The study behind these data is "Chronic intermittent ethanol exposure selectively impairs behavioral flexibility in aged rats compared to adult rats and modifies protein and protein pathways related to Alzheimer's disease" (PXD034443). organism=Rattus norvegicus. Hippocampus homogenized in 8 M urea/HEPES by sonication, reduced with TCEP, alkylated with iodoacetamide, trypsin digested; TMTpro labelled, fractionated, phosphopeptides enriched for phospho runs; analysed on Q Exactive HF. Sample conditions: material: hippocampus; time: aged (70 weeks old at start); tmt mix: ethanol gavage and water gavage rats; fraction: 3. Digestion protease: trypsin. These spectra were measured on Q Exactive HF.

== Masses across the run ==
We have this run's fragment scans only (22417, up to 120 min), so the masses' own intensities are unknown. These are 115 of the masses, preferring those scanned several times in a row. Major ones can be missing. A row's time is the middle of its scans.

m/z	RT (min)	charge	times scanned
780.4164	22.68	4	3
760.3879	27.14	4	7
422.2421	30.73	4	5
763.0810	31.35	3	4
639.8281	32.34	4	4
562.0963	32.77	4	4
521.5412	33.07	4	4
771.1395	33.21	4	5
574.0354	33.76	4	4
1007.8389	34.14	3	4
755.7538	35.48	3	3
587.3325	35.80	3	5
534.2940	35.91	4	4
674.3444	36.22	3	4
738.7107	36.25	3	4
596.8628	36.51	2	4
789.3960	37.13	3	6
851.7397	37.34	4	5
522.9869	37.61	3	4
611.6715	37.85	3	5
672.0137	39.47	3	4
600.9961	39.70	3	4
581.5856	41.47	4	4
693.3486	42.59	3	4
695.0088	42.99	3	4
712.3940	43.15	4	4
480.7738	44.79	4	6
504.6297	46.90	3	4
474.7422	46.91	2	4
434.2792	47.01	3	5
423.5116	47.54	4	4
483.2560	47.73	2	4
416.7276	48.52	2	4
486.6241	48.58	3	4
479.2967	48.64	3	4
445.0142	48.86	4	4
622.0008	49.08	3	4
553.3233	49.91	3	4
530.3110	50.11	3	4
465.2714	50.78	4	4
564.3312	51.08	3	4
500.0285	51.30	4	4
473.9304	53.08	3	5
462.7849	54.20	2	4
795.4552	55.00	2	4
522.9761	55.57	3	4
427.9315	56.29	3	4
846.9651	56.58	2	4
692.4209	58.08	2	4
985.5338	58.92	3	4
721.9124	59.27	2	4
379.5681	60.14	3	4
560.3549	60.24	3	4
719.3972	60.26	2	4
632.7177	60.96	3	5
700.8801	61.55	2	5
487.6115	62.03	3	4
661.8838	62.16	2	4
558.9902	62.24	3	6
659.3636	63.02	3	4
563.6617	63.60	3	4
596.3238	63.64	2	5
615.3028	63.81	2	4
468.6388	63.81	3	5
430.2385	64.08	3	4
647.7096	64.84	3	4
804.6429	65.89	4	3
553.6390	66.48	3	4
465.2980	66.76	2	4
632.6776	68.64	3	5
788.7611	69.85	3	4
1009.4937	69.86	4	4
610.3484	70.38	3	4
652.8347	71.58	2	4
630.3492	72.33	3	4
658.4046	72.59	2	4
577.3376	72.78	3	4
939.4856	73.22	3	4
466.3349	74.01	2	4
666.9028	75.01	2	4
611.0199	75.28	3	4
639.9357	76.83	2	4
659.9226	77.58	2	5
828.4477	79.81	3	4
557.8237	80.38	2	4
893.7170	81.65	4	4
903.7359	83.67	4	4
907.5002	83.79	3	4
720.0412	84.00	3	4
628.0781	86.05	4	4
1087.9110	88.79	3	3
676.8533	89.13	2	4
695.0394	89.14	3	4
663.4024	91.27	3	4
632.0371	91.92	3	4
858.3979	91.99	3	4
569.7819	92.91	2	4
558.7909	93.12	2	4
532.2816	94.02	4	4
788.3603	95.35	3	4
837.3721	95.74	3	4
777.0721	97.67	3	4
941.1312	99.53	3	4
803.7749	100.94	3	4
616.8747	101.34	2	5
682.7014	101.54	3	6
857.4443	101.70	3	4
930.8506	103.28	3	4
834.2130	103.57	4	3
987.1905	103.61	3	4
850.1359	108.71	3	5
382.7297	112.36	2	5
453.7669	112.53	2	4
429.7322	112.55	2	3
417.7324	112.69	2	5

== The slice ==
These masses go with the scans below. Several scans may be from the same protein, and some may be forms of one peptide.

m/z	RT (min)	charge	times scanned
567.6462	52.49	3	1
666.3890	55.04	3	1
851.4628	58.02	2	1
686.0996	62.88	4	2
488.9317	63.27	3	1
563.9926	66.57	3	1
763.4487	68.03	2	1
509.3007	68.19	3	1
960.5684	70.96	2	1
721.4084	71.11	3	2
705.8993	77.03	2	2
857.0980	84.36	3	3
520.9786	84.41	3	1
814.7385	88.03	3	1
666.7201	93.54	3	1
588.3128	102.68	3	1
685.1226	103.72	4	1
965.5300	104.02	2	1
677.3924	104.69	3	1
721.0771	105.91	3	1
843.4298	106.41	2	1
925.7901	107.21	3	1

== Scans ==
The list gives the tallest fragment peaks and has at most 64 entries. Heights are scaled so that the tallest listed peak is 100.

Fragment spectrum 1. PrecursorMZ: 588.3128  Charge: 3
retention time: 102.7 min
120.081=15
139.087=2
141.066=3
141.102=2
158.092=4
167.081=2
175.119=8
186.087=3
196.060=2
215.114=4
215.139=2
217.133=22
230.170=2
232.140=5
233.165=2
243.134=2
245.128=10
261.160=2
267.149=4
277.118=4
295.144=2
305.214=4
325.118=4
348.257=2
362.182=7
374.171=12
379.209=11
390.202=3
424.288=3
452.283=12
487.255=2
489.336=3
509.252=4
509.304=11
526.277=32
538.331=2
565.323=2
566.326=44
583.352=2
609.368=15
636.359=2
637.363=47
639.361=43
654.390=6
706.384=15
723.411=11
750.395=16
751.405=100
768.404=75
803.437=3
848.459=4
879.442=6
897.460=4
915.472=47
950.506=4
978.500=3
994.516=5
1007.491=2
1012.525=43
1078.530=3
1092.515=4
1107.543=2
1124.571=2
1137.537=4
First choice: [TMTpro]-FGGANPFEIFFGR (99%)
Protein: DnaJ (Hsp40) homolog, subfamily B, member 4 (Dnajb4, A0A9K3Y755)
Peak assignments: 751.405 is b5, 768.404 is y6, 915.472 is y7, 637.363 is b4, 566.326 is b3, 639.361 is y5, 1012.525 is y8, 526.277 is y4, 217.133 is int(PF-28), 750.395 is y6-18, 120.081 is Imm-F, 609.368 is a4, 374.171 is int(PFE), 452.283 is b1, 509.304 is b2, 379.209 is y3, 723.411 is a5, 245.128 is int(PF), 175.119 is y1, 362.182 is y3-17, 232.140 is y2, 994.516 is y8-18, 897.460 is y7-18, 158.092 is y1-17, 277.118 is int(FE), 215.114 is y2-17, 509.252 is y4-17, 848.459 is b6, 267.149 is int(FF-28), 305.214 is whole tag, 390.202 is int(FEI), 424.288 is a1, 186.087 is int(AN), 978.500 is b7-17, 215.139 is int(EI-28), 243.134 is int(EI), 487.255 is int(PFEI), 538.331 is a3, 295.144 is int(FF), 261.160 is int(IF), 233.165 is int(IF-28), 1124.571 is b8, 1107.543 is b8-17

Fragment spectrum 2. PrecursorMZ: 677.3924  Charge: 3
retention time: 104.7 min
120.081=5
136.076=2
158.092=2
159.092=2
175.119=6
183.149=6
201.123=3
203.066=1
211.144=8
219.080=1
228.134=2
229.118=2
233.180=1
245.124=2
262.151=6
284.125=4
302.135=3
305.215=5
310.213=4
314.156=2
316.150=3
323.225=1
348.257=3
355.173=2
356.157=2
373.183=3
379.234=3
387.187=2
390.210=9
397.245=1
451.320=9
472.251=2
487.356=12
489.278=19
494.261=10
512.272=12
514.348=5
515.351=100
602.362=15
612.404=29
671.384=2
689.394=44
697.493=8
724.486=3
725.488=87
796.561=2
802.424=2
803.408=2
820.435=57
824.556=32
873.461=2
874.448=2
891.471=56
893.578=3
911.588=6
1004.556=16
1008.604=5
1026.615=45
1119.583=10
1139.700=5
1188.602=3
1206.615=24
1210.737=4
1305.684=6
First choice: [TMTpro]-PIPLVSDLAMSLVQSR (85%); [TMTpro]-PLPLVSDLAMSLVQSR (15%)
Protein: Protein unc-13 homolog A (Unc13a, Q62768) (or a close relative)
Peak assignments under the best match: 515.351 is b2, 725.488 is b4, 820.435 is y7, 891.471 is y8, 1026.615 is b7, 689.394 is y6, 824.556 is b5, 612.404 is b3, 1206.615 is y11, 489.278 is y4, 1004.556 is y9, 602.362 is y5, 487.356 is a2, 512.272 is int(PLVSD), 1119.583 is y10, 390.210 is y3, 697.493 is a4, 211.144 is int(IP), 175.119 is y1, 262.151 is y2, 911.588 is b6, 183.149 is int(IP-28), 1305.684 is y12, 1008.604 is b7-18, 1139.700 is b8, 305.215 is whole tag, 284.125 is int(VSD-18), 310.213 is int(PLV), 1210.737 is b9, 893.578 is b6-18, 316.150 is int(SDL), 201.123 is int(SL), 373.183 is y3-17, 302.135 is int(VSD), 1188.602 is y11-18, 802.424 is y7-18, 873.461 is y8-18, 387.187 is int(SDLA), 796.561 is a5, 228.134 is int(VQ), 803.408 is y7-17, 671.384 is p-18^3+, 229.118 is int(DL), 874.448 is y8-17, 158.092 is y1-17, 472.251 is y4-17, 245.124 is y2-17, 203.066 is int(SD), 397.245 is int(PLVS), 219.080 is int(MS)

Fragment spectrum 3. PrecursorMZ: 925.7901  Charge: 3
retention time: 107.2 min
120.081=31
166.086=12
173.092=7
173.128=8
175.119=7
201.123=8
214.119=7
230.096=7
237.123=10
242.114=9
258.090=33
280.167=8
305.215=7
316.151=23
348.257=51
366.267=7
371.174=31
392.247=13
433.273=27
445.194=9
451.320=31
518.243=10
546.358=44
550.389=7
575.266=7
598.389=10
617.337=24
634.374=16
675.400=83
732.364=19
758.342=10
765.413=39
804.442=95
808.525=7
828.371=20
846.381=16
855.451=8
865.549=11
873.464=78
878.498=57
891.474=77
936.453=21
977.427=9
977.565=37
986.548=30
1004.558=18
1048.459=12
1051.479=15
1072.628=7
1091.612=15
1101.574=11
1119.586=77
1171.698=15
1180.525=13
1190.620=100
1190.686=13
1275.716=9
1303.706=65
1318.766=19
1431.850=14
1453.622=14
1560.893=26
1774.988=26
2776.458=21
First choice: [TMTpro]-QLEESLDALPC[Carbamidomethyl]LFGPSSMASTAF (99%)
Protein: Rho family-interacting cell polarization regulator 1 (Ripor1, Q4FZU8)
Peak assignments: 1190.620 is b8, 804.442 is b4, 675.400 is b3, 873.464 is b5-18, 891.474 is b5, 1119.586 is b7, 1303.706 is b9, 546.358 is b2, 258.090 is int(PC[Carbamidomethyl]), 371.174 is int(LPC[Carbamidomethyl]), 120.081 is Imm-F, 986.548 is b6-18, 433.273 is b1, 316.151 is int(SLD), 1004.558 is b6, 166.086 is y1, 1101.574 is b7-18, 518.243 is int(PC[Carbamidomethyl]LF), 237.123 is y2, 445.194 is int(ESLD), 1275.716 is a9, 242.114 is int(GPS), 201.123 is int(SL), 173.128 is int(SL-28), 173.092 is int(TA), 575.266 is int(PC[Carbamidomethyl]LFG), 230.096 is int(PC[Carbamidomethyl]-28), 305.215 is whole tag

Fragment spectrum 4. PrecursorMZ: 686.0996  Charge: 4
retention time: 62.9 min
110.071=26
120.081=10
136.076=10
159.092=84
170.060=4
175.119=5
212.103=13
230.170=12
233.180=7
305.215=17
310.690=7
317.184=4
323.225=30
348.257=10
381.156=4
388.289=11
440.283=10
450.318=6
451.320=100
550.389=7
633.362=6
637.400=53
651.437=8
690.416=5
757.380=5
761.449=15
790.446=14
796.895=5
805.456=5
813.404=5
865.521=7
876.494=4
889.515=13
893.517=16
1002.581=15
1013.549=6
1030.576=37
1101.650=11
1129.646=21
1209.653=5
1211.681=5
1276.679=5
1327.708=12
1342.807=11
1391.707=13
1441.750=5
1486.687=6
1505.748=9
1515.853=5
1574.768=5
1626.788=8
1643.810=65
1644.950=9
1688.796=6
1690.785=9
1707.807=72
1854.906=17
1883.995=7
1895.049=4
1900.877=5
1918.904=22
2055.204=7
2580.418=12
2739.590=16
First choice: [TMTpro]-RGDFIHVM[Oxidation]DNSDPNWWK[TMTpro] (99%)
Protein: Growth factor receptor-bound protein 2 (Grb2, P62994)
Peak assignments: 451.320 is y1, 159.092 is Imm-W, 1707.807 is b12, 1643.810 is b12-64, 637.400 is y2, 1030.576 is b6, 110.071 is Imm-H, 1918.904 is b14, 1129.646 is b7, 1854.906 is b14-64, 305.215 is whole tag, 893.517 is b5, 1002.581 is a6, 212.103 is int(PN), 1391.707 is b9, 1327.708 is b9-64, 1101.650 is a7, 120.081 is Imm-F, 1505.748 is b10, 1690.785 is b12-17, 865.521 is a5, 310.690 is y2-17^2+, 633.362 is b3, 1013.549 is b6-17, 1276.679 is b8, 1441.750 is b10-64, 1574.768 is b11-18, 796.895 is b11^2+, 876.494 is b5-17, 317.184 is b3^2+

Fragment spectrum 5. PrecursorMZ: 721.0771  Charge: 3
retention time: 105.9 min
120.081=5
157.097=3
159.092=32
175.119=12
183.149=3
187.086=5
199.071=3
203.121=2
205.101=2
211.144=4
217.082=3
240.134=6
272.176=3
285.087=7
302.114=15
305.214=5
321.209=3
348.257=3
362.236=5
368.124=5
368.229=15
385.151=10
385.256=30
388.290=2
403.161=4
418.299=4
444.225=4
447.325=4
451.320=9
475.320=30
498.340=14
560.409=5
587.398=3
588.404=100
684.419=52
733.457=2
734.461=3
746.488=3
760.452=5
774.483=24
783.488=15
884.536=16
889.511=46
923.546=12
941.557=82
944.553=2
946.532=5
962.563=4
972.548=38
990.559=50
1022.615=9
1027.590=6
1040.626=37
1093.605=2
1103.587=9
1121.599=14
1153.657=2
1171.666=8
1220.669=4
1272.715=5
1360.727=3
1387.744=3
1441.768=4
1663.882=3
First choice: [TMTpro]-GLIWDTMVGTVWIPLR (99%)
Protein: Protein unc-13 homolog A (Unc13a, Q62768)
Peak assignments: 588.404 is b3, 941.557 is y8, 684.419 is y5, 990.559 is b6, 889.511 is b5, 972.548 is b6-18, 1040.626 is y9, 159.092 is Imm-W, 475.320 is b2, 385.256 is y3, 774.483 is b4, 884.536 is y7, 302.114 is int(WD), 368.229 is y3-17, 783.488 is y6, 1121.599 is b7, 498.340 is y4, 175.119 is y1, 923.546 is y8-18, 385.151 is int(WDT-18), 1022.615 is y9-18, 1103.587 is b7-18, 1171.666 is y10, 560.409 is a3, 305.214 is whole tag, 362.236 is b1, 1272.715 is y11, 962.563 is a6, 1220.669 is b8, 444.225 is int(GTVW), 447.325 is a2, 403.161 is int(WDT), 211.144 is int(IP), 199.071 is int(DT-18), 1360.727 is b10-18, 217.082 is int(DT), 183.149 is int(IP-28), 157.097 is int(VG), 746.488 is a4, 1663.882 is b12, 1387.744 is y12, 1093.605 is a7, 1153.657 is y10-18

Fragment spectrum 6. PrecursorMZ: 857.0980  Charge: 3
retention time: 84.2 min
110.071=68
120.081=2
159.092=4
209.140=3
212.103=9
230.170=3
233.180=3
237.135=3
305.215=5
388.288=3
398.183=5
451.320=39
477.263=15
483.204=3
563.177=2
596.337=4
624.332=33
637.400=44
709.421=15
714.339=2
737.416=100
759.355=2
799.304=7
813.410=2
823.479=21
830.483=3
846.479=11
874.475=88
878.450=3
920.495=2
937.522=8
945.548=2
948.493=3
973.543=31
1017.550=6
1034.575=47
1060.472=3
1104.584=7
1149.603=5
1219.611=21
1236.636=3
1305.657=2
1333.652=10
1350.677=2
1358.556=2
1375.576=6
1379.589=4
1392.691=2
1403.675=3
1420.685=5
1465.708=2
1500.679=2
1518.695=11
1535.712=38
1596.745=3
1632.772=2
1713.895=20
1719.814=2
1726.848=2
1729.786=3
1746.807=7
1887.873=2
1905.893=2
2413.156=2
Against scan 4, the neutral mass is about 172.10 Da lighter. Shared peaks include scan 4's y1 and y2. Moved by the same mass: scan 4's b8 to 1104.584 (b7 here), b9 to 1219.611 (b8 here), b10 to 1333.652 (b9 here), b12 to 1535.712 (b11 here), b14 to 1746.807 (b13 here).
First choice: [TMTpro]-GDFIHVMDNSDPNWWK[TMTpro] (99%)
Protein: Growth factor receptor-bound protein 2 (Grb2, P62994)
Peak assignments: 737.416 is b4, 874.475 is b5, 110.071 is Imm-H, 1034.575 is y5, 637.400 is y2, 451.320 is y1, 1535.712 is b11, 624.332 is b3, 973.543 is b6, 823.479 is y3, 1219.611 is b8, 477.263 is b2, 709.421 is a4, 846.479 is a5, 1518.695 is b11-17, 1333.652 is b9, 212.103 is int(PN), 937.522 is y4, 1104.584 is b7, 1746.807 is b13, 1017.550 is y5-17, 1420.685 is b10, 398.183 is int(PNW), 305.215 is whole tag, 1149.603 is y6, 159.092 is Imm-W, 596.337 is a3, 1236.636 is y7, 237.135 is int(HV), 209.140 is int(HV-28), 1729.786 is b13-17, 1596.745 is y10, 483.204 is int(HVMD), 945.548 is a6, 1465.708 is y9, 1350.677 is y8, 1632.772 is b12, 920.495 is y4-17, 120.081 is Imm-F, 759.355 is b11-18^2+, 1392.691 is a10, 1305.657 is a9

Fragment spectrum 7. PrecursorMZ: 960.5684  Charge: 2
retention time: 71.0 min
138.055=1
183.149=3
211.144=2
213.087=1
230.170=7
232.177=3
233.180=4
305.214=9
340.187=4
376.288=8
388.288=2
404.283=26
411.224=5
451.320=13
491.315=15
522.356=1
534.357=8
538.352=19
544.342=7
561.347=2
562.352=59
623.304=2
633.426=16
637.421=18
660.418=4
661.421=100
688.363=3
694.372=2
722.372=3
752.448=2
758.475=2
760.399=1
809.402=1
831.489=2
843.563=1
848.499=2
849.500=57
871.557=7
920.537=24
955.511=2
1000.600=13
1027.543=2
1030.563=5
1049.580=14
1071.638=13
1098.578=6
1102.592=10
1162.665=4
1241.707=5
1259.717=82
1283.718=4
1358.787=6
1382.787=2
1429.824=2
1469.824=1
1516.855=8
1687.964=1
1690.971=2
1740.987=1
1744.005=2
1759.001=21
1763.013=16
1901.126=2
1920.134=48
First choice: [TMTpro]-VSAVPIEAPDVSK[TMTpro] (99%)
Protein: Protein unc-13 homolog A (Unc13a, Q62768)
Peak assignments: 661.421 is b4, 1259.717 is y9, 562.352 is b3, 849.500 is y5, 1920.134 is p, 404.283 is b1, 920.537 is y6, 538.352 is y2, 637.421 is y3, 633.426 is a4, 491.315 is b2, 1049.580 is y7, 451.320 is y1, 1000.600 is b7, 1071.638 is b8, 305.214 is whole tag, 376.288 is a1, 1516.855 is y12, 534.357 is a3, 871.557 is b6, 544.342 is b3-18, 1358.787 is y10, 1241.707 is y9-18, 411.224 is int(PIEA), 1283.718 is b10, 340.187 is int(PIE), 1162.665 is y8, 183.149 is int(PI-28), 752.448 is y4, 758.475 is b5, 1382.787 is b11, 623.304 is int(PIEAPD), 1429.824 is y11, 211.144 is int(PI), 831.489 is y5-18, 1469.824 is b12, 213.087 is int(PD), 843.563 is a6

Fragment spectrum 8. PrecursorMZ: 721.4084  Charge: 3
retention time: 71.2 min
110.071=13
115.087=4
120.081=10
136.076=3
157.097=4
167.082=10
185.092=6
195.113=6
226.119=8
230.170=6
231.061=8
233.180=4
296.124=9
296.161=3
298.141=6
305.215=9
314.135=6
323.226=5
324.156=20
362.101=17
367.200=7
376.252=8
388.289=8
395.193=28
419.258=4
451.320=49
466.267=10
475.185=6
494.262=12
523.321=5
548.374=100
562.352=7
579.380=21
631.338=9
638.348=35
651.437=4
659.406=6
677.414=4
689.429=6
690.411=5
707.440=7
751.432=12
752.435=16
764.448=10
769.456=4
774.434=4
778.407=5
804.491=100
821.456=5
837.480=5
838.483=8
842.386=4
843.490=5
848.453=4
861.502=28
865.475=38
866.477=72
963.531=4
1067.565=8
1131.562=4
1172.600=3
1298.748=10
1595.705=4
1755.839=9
First choice: [TMTpro]-AFDLNPPEAVPQQK[TMTpro] (99%)
Protein: Phosphoglucomutase 2 (Pgm2, F7FLB2)
Peak assignments: 804.491 is y4, 451.320 is y1, 865.475 is b5, 638.348 is b3, 395.193 is int(PPEA), 579.380 is y2, 324.156 is int(PPE), 494.262 is int(PPEAV), 751.432 is b4, 120.081 is Imm-F, 305.215 is whole tag, 376.252 is b1, 562.352 is y2-17, 707.440 is y3, 689.429 is y3-18, 298.141 is int(PEA), 690.411 is y3-17, 523.321 is b2, 837.480 is a5, 848.453 is b5-17

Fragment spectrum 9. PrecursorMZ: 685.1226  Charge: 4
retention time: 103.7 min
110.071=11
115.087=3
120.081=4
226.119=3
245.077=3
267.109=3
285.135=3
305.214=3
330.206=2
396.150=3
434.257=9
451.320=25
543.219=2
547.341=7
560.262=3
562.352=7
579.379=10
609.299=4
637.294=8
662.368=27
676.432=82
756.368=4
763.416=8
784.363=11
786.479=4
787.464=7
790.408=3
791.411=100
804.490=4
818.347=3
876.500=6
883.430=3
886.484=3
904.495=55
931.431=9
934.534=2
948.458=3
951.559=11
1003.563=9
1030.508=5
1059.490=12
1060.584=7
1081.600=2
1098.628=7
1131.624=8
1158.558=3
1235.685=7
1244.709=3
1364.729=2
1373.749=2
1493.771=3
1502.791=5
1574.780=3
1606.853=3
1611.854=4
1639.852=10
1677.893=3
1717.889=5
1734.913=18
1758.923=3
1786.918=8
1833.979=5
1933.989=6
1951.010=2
First choice: [TMTpro]-ELDELVGAIEEHFFQPQK[TMTpro] (99%)
Protein: Phosphoglucomutase 2 (Pgm2, F7FLB2)
Peak assignments: 791.411 is b4, 676.432 is y3, 904.495 is b5, 662.368 is b3, 451.320 is y1, 1734.913 is y12, 110.071 is Imm-H, 951.559 is y5, 579.379 is y2, 1639.852 is b12, 1003.563 is b6, 434.257 is b1, 1131.624 is b8, 1786.918 is b13, 763.416 is a4, 562.352 is y2-17, 787.464 is y4-17, 1060.584 is b7, 547.341 is b2, 1098.628 is y6, 1235.685 is y7, 876.500 is a5, 1933.989 is b14, 1502.791 is b11, 1717.889 is y12-17, 1833.979 is y13, 804.490 is y4, 786.479 is y4-18, 120.081 is Imm-F, 1611.854 is a12, 1758.923 is a13, 285.135 is int(HF), 396.150 is int(EEH), 886.484 is b5-18, 1677.893 is y11, 267.109 is int(EH), 1493.771 is y9, 1606.853 is y10, 245.077 is int(DE), 226.119 is int(QP), 1244.709 is b9, 560.262 is int(HFFQ), 305.214 is whole tag, 1364.729 is y8, 543.219 is int(EEHF), 934.534 is y5-17, 1373.749 is b10, 330.206 is y3-17^2+, 1081.600 is y6-17

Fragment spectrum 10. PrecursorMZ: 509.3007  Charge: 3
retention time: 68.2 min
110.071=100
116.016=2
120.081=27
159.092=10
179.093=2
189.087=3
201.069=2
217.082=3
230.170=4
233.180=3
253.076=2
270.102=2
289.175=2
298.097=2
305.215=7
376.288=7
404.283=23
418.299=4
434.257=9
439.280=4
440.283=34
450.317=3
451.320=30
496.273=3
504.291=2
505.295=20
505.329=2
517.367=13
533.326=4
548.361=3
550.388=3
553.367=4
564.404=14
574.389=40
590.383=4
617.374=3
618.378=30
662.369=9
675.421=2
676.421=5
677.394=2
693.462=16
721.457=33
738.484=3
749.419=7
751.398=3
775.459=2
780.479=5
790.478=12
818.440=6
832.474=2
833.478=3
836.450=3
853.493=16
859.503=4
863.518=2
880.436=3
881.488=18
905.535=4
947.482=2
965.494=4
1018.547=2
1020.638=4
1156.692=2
First choice: [TMTpro]-EVELGWGK[TMTpro] (90%)
Protein: Apoptosis-inducing factor 3 (Aifm3, D3ZF03)
Peak assignments: 451.320 is y1, 159.092 is Imm-W, 662.369 is b3, 434.257 is b1, 305.215 is whole tag, 533.326 is b2, 832.474 is b5, 505.329 is a2, 775.459 is b4, 677.394 is y3-17, 1018.547 is b6

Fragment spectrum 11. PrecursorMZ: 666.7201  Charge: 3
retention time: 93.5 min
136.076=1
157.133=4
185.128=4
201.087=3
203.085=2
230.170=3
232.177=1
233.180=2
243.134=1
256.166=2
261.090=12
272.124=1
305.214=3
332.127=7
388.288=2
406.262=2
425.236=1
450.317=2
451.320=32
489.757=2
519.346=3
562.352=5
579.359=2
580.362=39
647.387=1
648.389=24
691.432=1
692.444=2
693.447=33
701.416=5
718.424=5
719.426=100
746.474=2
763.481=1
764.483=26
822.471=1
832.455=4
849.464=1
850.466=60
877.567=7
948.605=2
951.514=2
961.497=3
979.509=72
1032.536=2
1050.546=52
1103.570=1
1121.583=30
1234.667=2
First choice: [TMTpro]-TLEAMEAALALEK[TMTpro] (99%)
Protein: Ferritin light chain 1 (Ftl1, P02793) (or a close relative)
Peak assignments: 719.426 is b4, 979.509 is b6, 850.466 is b5, 1050.546 is b7, 580.362 is y2, 693.447 is y3, 451.320 is y1, 1121.583 is b8, 764.483 is y4, 648.389 is b3, 261.090 is int(ME), 332.127 is int(EAM), 877.567 is y5, 562.352 is y2-18, 701.416 is b4-18, 157.133 is int(AL-28), 185.128 is int(AL), 832.455 is b5-18, 519.346 is b2, 305.214 is whole tag, 961.497 is b6-18, 201.087 is int(EA), 948.605 is y6, 256.166 is int(AAL), 406.262 is b1, 951.514 is a6, 203.085 is int(AM), 746.474 is y4-18, 1234.667 is b9, 1032.536 is b7-18, 272.124 is int(EAA), 822.471 is a5, 691.432 is a4, 1103.570 is b8-18, 243.134 is int(LE)

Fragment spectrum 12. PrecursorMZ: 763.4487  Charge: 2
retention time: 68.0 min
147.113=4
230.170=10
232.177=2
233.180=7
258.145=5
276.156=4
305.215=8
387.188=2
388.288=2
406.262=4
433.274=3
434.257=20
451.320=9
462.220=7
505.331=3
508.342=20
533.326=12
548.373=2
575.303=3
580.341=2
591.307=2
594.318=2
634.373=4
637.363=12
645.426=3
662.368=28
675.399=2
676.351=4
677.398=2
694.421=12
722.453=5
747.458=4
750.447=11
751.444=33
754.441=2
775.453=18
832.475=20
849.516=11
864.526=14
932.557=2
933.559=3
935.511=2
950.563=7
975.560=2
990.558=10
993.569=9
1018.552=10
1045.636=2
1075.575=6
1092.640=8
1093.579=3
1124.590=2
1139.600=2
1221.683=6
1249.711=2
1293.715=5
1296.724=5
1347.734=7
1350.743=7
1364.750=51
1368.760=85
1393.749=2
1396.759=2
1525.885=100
Same neutral mass as scan 10, at another charge and at about the same time. The peaks in common include that scan's b1, b2, b3, b4, b5, b6 and y1.
First choice: [TMTpro]-EVELGWGK[TMTpro] (99%)
Protein: Apoptosis-inducing factor 3 (Aifm3, D3ZF03)
Peak assignments: 1525.885 is p, 751.444 is y4, 662.368 is b3, 832.475 is b5, 434.257 is b1, 508.342 is y2, 775.453 is b4, 864.526 is y5, 533.326 is b2, 694.421 is y3, 1018.552 is b6, 990.558 is a6, 451.320 is y1, 993.569 is y6, 1092.640 is y7, 305.215 is whole tag, 1075.575 is b7, 634.373 is a3, 406.262 is a1, 747.458 is a4, 505.331 is a2, 754.441 is p-18^2+, 677.398 is y3-17, 975.560 is y6-18

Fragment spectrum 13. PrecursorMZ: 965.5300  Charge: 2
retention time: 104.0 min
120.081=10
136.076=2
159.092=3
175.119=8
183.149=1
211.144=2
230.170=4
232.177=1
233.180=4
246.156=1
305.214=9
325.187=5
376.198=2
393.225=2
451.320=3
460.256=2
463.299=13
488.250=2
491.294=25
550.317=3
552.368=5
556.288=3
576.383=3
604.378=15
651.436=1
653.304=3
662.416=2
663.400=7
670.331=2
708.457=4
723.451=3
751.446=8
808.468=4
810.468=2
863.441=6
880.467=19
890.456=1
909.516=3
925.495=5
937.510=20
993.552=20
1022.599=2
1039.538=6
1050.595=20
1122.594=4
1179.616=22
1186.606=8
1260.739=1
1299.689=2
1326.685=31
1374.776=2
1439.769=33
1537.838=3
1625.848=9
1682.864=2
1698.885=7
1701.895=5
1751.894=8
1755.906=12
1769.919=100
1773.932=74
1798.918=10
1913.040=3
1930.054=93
First choice: [TMTpro]-WLFGELPLNYFAR (99%)
Protein: TBC1 domain family member 24 (Tbc1d24, A0A0G2K5B0)
Peak assignments: 1930.054 is p, 1439.769 is y12, 1326.685 is y11, 491.294 is b1, 1179.616 is y10, 937.510 is b5, 1050.595 is b6, 993.552 is y8, 880.467 is y7, 604.378 is b2, 463.299 is a1, 120.081 is Imm-F, 305.214 is whole tag, 751.446 is b3, 175.119 is y1, 863.441 is y7-17, 325.187 is int(PLN), 808.468 is b4, 1122.594 is y9, 653.304 is y5-17, 909.516 is a5, 556.288 is y4, 576.383 is a2, 723.451 is a3, 159.092 is Imm-W, 1537.838 is b10, 488.250 is int(PLNY), 670.331 is y5, 136.076 is Imm-Y, 1022.599 is a6, 1374.776 is b9, 211.144 is int(LP), 376.198 is y3-17, 393.225 is y3, 1260.739 is b8, 246.156 is y2, 183.149 is int(LP-28)

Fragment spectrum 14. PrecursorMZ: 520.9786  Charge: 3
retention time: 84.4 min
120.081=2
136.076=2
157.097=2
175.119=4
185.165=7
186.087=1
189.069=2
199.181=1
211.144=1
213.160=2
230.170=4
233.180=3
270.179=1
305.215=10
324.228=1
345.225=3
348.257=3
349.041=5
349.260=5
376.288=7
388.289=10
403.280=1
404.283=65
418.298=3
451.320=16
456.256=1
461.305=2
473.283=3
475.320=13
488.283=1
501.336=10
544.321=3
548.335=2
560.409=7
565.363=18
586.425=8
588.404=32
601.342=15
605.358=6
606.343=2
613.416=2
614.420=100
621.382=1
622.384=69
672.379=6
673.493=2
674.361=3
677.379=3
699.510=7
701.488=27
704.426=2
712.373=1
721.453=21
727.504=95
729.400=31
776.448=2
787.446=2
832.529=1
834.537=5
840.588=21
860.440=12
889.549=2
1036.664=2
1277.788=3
First choice: [TMTpro]-LGLLMGAGAQGLR (99%)
Protein: Anaphase-promoting complex subunit 2 (Anapc2, F7EWF8)
Peak assignments: 588.404 is b3, 729.400 is y8, 701.488 is b4, 601.342 is y6, 475.320 is b2, 860.440 is y9, 305.215 is whole tag, 560.409 is a3, 672.379 is y7, 175.119 is y1, 418.298 is b1, 473.283 is y4, 544.321 is y5, 345.225 is y3, 673.493 is a4, 889.549 is b6, 712.373 is y8-17, 832.529 is b5, 456.256 is y4-17, 186.087 is int(GAG)

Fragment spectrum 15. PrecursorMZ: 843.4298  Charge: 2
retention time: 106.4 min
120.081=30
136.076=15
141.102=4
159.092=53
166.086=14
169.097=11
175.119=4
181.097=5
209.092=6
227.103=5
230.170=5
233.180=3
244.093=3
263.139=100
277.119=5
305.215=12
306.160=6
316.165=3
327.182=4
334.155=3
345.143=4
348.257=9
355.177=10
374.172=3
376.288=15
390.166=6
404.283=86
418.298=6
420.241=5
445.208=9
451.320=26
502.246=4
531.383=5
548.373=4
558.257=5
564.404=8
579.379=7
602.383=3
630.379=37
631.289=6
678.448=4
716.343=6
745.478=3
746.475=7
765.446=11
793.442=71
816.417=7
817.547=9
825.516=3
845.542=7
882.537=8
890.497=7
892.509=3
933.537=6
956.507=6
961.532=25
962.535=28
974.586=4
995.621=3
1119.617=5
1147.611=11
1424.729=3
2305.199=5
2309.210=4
First choice: [TMTpro]-VPEYPAWFEPF (99%)
Protein: Protein unc-13 homolog A (Unc13a, Q62768)
Peak assignments: 263.139 is y2, 404.283 is b1, 793.442 is b4, 159.092 is Imm-W, 630.379 is b3, 120.081 is Imm-F, 962.535 is b6 isotope, 961.532 is b6, 376.288 is a1, 136.076 is Imm-Y, 166.086 is y1, 305.215 is whole tag, 1147.611 is b7, 765.446 is a4, 169.097 is int(PA), 355.177 is int(PAW), 890.497 is b5, 933.537 is a6, 306.160 is int(WF-28), 209.092 is int(PE-18), 390.166 is int(PEY), 631.289 is int(PAWFE), 277.119 is int(FE), 1119.617 is a7, 558.257 is int(PEYPA), 227.103 is int(PE), 141.102 is int(PA-28), 502.246 is int(PAWF), 374.172 is y3-18, 602.383 is a3, 334.155 is int(WF)

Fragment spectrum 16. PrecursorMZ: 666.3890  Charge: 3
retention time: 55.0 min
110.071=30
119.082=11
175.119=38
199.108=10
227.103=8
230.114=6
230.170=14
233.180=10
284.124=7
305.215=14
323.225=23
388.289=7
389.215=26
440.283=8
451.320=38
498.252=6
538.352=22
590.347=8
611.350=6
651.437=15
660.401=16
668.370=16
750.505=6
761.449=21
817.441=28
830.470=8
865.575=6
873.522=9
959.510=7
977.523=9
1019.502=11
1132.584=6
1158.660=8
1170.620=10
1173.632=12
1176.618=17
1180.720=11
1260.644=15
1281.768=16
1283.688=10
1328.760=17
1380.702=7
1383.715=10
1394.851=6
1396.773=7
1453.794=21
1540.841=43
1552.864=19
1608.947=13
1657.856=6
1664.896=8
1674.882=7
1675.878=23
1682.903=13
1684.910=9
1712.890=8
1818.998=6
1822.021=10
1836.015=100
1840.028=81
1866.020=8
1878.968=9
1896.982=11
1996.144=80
First choice: [TMTpro]-QGGITSEQAAVISK[TMTpro] (90%)
Protein: COMM domain-containing protein 1 (Commd1, A0ABK0LU39)
Peak assignments: 451.320 is y1, 538.352 is y2, 761.449 is b5, 1176.618 is b9, 660.401 is b4, 651.437 is y3, 305.215 is whole tag, 977.523 is b7, 830.470 is b6-18, 959.510 is b7-18, 750.505 is y4

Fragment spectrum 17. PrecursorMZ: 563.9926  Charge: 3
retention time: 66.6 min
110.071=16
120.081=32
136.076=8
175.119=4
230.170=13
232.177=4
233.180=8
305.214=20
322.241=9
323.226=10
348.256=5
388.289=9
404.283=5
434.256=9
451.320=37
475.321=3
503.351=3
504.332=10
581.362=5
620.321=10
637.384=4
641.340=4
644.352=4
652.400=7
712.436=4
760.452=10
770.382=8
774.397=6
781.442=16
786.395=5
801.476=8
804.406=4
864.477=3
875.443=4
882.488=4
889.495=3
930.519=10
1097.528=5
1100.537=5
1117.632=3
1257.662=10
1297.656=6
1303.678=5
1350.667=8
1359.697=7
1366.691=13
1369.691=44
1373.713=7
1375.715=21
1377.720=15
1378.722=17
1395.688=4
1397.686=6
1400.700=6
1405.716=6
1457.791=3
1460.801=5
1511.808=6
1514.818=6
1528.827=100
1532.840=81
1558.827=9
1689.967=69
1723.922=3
First choice: no peptide assigned

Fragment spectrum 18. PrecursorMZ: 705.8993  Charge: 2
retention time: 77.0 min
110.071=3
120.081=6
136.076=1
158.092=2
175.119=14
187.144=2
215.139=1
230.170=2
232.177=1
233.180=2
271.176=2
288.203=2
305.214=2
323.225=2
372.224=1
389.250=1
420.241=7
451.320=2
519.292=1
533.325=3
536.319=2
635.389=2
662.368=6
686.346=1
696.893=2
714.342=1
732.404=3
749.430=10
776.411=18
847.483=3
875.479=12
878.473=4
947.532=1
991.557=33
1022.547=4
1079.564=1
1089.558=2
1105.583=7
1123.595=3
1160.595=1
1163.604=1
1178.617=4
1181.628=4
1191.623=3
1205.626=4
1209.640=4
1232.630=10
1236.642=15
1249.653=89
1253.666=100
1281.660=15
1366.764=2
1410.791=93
First choice: [TMTpro]-DIENVFTIR (99%)
Protein: Apoptosis-inducing factor 3 (Aifm3, D3ZF03)
Peak assignments: 1410.791 is p, 991.557 is y8, 776.411 is b4, 175.119 is y1, 875.479 is b5, 749.430 is y6, 420.241 is b1, 1105.583 is b7-18, 120.081 is Imm-F, 662.368 is b3, 1022.547 is b6, 878.473 is y7, 847.483 is a5, 1123.595 is b7, 732.404 is y6-17, 533.325 is b2, 536.319 is y4, 271.176 is y2-17, 288.203 is y2, 696.893 is p-18^2+, 635.389 is y5, 305.214 is whole tag, 158.092 is y1-17, 389.250 is y3, 372.224 is y3-17, 519.292 is y4-17

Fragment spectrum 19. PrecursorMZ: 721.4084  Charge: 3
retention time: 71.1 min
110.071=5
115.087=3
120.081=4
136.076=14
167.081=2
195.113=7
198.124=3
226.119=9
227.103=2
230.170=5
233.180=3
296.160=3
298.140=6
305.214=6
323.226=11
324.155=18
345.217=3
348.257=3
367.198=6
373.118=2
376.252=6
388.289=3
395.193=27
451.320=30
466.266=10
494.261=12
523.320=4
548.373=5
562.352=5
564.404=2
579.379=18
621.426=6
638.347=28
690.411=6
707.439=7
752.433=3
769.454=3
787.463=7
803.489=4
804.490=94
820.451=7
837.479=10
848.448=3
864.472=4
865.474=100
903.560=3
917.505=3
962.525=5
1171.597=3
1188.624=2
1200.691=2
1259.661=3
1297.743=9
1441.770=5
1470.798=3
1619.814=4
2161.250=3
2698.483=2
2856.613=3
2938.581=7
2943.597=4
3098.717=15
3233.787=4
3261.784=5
The same precursor as scan 8 and at about the same time. The peaks in common include scan 8's b1, b2, b3, b5, y1, y2, y3 and y4.
First choice: [TMTpro]-AFDLNPPEAVPQQK[TMTpro] (99%)
Protein: Phosphoglucomutase 2 (Pgm2, F7FLB2)
Peak assignments: 865.474 is b5, 804.490 is y4, 451.320 is y1, 638.347 is b3, 395.193 is int(PPEA), 579.379 is y2, 324.155 is int(PPE), 494.261 is int(PPEAV), 837.479 is a5, 1297.743 is y9, 226.119 is int(PQ), 707.439 is y3, 195.113 is int(PP), 820.451 is y12^2+, 787.463 is y4-17, 376.252 is b1, 298.140 is int(PEA), 305.214 is whole tag, 690.411 is y3-17, 562.352 is y2-17, 962.525 is b6, 120.081 is Imm-F, 523.320 is b2, 848.448 is b5-17, 1259.661 is b9, 1171.597 is b8-17, 348.257 is a1, 198.124 is int(PQ-28), 903.560 is y5, 227.103 is int(PE), 1188.624 is b8, 1200.691 is y8

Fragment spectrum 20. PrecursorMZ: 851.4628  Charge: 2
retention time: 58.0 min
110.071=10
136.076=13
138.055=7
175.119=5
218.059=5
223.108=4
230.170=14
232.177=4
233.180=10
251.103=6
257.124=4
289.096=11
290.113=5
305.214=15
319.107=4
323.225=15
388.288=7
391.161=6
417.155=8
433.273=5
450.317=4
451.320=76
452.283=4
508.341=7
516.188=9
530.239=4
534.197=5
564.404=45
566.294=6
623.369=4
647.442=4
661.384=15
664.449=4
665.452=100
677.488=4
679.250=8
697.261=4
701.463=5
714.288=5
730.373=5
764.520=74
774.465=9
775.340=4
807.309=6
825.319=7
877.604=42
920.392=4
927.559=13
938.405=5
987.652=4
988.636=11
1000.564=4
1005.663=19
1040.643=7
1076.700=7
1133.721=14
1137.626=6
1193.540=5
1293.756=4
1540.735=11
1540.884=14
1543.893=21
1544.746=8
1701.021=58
First choice: YSGTC[Carbamidomethyl]GAQLVTLK[TMTpro] (99%)
Protein: Lysosome-associated membrane glycoprotein 1 (Lamp1, P14562)
Peak assignments: 665.452 is y3, 451.320 is y1, 764.520 is y4, 564.404 is y2, 877.604 is y5, 1005.663 is y6, 305.214 is whole tag, 1133.721 is y8, 136.076 is Imm-Y, 988.636 is y6-17, 289.096 is int(C[Carbamidomethyl]GA), 679.250 is b7-18, 417.155 is int(C[Carbamidomethyl]GAQ), 1076.700 is y7, 825.319 is b8, 251.103 is b2, 807.309 is b8-18, 391.161 is b4-18, 290.113 is b3-18, 938.405 is b9, 218.059 is int(C[Carbamidomethyl]G), 920.392 is b9-18, 1293.756 is y9, 319.107 is int(GTC[Carbamidomethyl]), 697.261 is b7, 223.108 is a2, 257.124 is int(GAQ), 647.442 is y3-18, 987.652 is y6-18

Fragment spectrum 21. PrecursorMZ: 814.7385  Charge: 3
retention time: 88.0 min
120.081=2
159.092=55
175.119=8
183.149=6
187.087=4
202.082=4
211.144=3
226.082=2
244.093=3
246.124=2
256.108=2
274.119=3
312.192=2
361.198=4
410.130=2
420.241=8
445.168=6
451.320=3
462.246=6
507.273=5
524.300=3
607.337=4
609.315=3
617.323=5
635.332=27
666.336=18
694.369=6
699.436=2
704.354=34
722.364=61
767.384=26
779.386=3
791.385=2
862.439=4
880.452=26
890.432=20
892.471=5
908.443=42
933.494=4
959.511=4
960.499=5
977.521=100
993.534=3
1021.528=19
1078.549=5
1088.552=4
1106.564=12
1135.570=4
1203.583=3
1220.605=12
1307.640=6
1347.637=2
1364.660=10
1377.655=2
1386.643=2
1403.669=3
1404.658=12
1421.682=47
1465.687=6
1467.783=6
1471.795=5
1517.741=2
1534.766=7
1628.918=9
First choice: [TMTpro]-DSQSWIGGSNEPLTGFTWR (99%)
Protein: Atlastin GTPase 2 (Atl2, A0ABK0L7Q4)
Peak assignments: 977.521 is y8, 722.364 is b4, 159.092 is Imm-W, 1421.682 is y13, 908.443 is b5, 704.354 is b4-18, 635.332 is b3, 880.452 is a5, 767.384 is y6, 890.432 is b5-18, 1021.528 is b6, 666.336 is y5, 1220.605 is y10, 1404.658 is y13-17, 1106.564 is y9, 1364.660 is y12, 420.241 is b1, 175.119 is y1, 1534.766 is y14, 462.246 is y3, 183.149 is int(PL-28), 1465.687 is b11, 1307.640 is y11, 694.369 is a4, 1078.549 is b7, 507.273 is b2, 960.499 is y8-17, 617.323 is b3-18, 959.511 is y8-18, 1088.552 is y9-18, 607.337 is a3, 361.198 is y2, 1135.570 is b8, 202.082 is int(SN), 609.315 is y4, 1203.583 is y10-17, 993.534 is a6, 244.093 is int(NE), 211.144 is int(PL), 1403.669 is y13-18, 274.119 is int(SW), 246.124 is int(SW-28), 1347.637 is y12-17, 120.081 is Imm-F, 312.192 is int(PLT), 226.082 is int(NE-18), 1517.741 is y14-17, 256.108 is int(SW-18)

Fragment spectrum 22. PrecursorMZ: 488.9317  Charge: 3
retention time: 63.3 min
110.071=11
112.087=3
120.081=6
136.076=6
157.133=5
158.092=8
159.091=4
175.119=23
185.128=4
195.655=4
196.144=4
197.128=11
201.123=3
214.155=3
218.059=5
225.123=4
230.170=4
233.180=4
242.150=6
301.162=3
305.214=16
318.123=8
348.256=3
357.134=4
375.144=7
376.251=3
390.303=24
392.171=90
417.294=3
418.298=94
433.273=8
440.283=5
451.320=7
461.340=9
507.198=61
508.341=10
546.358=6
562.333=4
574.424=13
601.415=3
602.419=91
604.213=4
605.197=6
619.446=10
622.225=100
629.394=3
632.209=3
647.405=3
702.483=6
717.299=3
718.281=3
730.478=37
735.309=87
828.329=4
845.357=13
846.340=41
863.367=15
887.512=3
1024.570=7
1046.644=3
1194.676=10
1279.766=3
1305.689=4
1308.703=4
First choice: [TMTpro]-IALQLDDGC[Carbamidomethyl]R (99%)
Protein: Tether containing UBX domain for GLUT4 (Aspscr1, A6HLH6)
Peak assignments: 622.225 is y5, 418.298 is b1, 602.419 is b3, 392.171 is y3, 735.309 is y6, 507.198 is y4, 846.340 is y7-17, 730.478 is b4, 390.303 is a1, 175.119 is y1, 305.214 is whole tag, 863.367 is y7, 845.357 is y7-18, 574.424 is a3, 461.340 is a2, 318.123 is y2-17, 158.092 is y1-17, 375.144 is y3-17, 605.197 is y5-17, 242.150 is int(LQ), 702.483 is a4, 157.133 is int(AL-28), 218.059 is int(GC[Carbamidomethyl]), 604.213 is y5-18, 185.128 is int(AL), 112.087 is Imm-R-17, 214.155 is int(LQ-28), 717.299 is y6-18, 718.281 is y6-17

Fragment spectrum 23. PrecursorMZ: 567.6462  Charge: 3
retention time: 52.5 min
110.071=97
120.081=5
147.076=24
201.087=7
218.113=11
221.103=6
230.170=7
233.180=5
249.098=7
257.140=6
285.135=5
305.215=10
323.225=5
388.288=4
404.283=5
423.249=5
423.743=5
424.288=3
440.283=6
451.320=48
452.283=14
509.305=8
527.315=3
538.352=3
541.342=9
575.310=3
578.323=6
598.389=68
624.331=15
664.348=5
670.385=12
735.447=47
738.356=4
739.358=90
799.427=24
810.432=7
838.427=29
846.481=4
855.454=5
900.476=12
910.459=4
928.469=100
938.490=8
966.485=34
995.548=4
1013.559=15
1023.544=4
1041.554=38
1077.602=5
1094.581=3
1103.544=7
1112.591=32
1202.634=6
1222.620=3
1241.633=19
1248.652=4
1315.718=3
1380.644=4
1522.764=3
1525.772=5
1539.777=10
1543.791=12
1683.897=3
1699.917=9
First choice: [TMTpro]-FGN[Deamidated]DVQHFK[TMTpro] (99%)
Protein: Growth factor receptor-bound protein 2 (Grb2, P62994)
Peak assignments: 110.071 is Imm-H, 739.358 is b4, 598.389 is y2, 451.320 is y1, 735.447 is y3, 966.485 is b6, 838.427 is b5, 624.331 is b3, 452.283 is b1, 305.215 is whole tag, 509.305 is b2, 938.490 is a6, 1103.544 is b7, 810.432 is a5, 257.140 is int(HF-28), 285.135 is int(HF), 120.081 is Imm-F, 423.743 is y4-17^2+, 1077.602 is y6, 846.481 is y4-17, 424.288 is a1

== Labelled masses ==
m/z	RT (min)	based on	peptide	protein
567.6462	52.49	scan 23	[TMTpro]-FGN[Deamidated]DVQHFK[TMTpro]	Grb2
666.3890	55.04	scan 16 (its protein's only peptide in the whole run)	[TMTpro]-QGGITSEQAAVISK[TMTpro]	Commd1 (rests on one peptide)
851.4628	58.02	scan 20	YSGTC[Carbamidomethyl]GAQLVTLK[TMTpro]	Lamp1
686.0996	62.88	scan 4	[TMTpro]-RGDFIHVM[Oxidation]DNSDPNWWK[TMTpro]	Grb2
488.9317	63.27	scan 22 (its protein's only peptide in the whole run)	[TMTpro]-IALQLDDGC[Carbamidomethyl]R	Aspscr1 (rests on one peptide)
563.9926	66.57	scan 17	unknown	-
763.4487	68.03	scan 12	[TMTpro]-EVELGWGK[TMTpro]	Aifm3
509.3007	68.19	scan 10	[TMTpro]-EVELGWGK[TMTpro]	Aifm3
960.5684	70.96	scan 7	[TMTpro]-VSAVPIEAPDVSK[TMTpro]	Unc13a
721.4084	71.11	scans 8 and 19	[TMTpro]-AFDLNPPEAVPQQK[TMTpro]	Pgm2
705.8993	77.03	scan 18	[TMTpro]-DIENVFTIR	Aifm3
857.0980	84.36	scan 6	[TMTpro]-GDFIHVMDNSDPNWWK[TMTpro]	Grb2
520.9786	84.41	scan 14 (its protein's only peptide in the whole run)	[TMTpro]-LGLLMGAGAQGLR	Anapc2 (rests on one peptide)
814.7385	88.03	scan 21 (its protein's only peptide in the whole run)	[TMTpro]-DSQSWIGGSNEPLTGFTWR	Atl2 (rests on one peptide)
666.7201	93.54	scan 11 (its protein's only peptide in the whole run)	[TMTpro]-TLEAMEAALALEK[TMTpro]	Ftl1 (or a close relative) (rests on one peptide)
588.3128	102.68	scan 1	[TMTpro]-FGGANPFEIFFGR	Dnajb4
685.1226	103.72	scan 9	[TMTpro]-ELDELVGAIEEHFFQPQK[TMTpro]	Pgm2
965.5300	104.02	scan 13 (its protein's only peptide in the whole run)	[TMTpro]-WLFGELPLNYFAR	Tbc1d24 (rests on one peptide)
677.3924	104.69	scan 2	[TMTpro]-PIPLVSDLAMSLVQSR	Unc13a (or a close relative)
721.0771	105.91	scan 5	[TMTpro]-GLIWDTMVGTVWIPLR	Unc13a
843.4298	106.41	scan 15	[TMTpro]-VPEYPAWFEPF	Unc13a
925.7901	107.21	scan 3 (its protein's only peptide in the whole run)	[TMTpro]-QLEESLDALPC[Carbamidomethyl]LFGPSSMASTAF	Ripor1 (rests on one peptide)

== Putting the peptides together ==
- Scans 2, 5, 7 and 15: 4 peptides of Protein unc-13 homolog A (Unc13a, Q62768). These scans cover residues 68-83, 401-413, 512-527 and 1151-1161 of its 1735 residues. 1 of the peptides could also come from a close relative.
- Scans 4, 6 and 23: 3 peptides of Growth factor receptor-bound protein 2 (Grb2, P62994). These scans cover residues 101-109 and 179-195 of its 217 residues.
- Scans 8, 9 and 19: 2 peptides of Phosphoglucomutase 2 (Pgm2, F7FLB2). These scans cover residues 300-313 and 618-635 of its 643 residues.
- Scans 10, 12 and 18: 2 peptides of Apoptosis-inducing factor 3 (Aifm3, D3ZF03). These scans cover residues 85-92 and 309-317 of its 604 residues.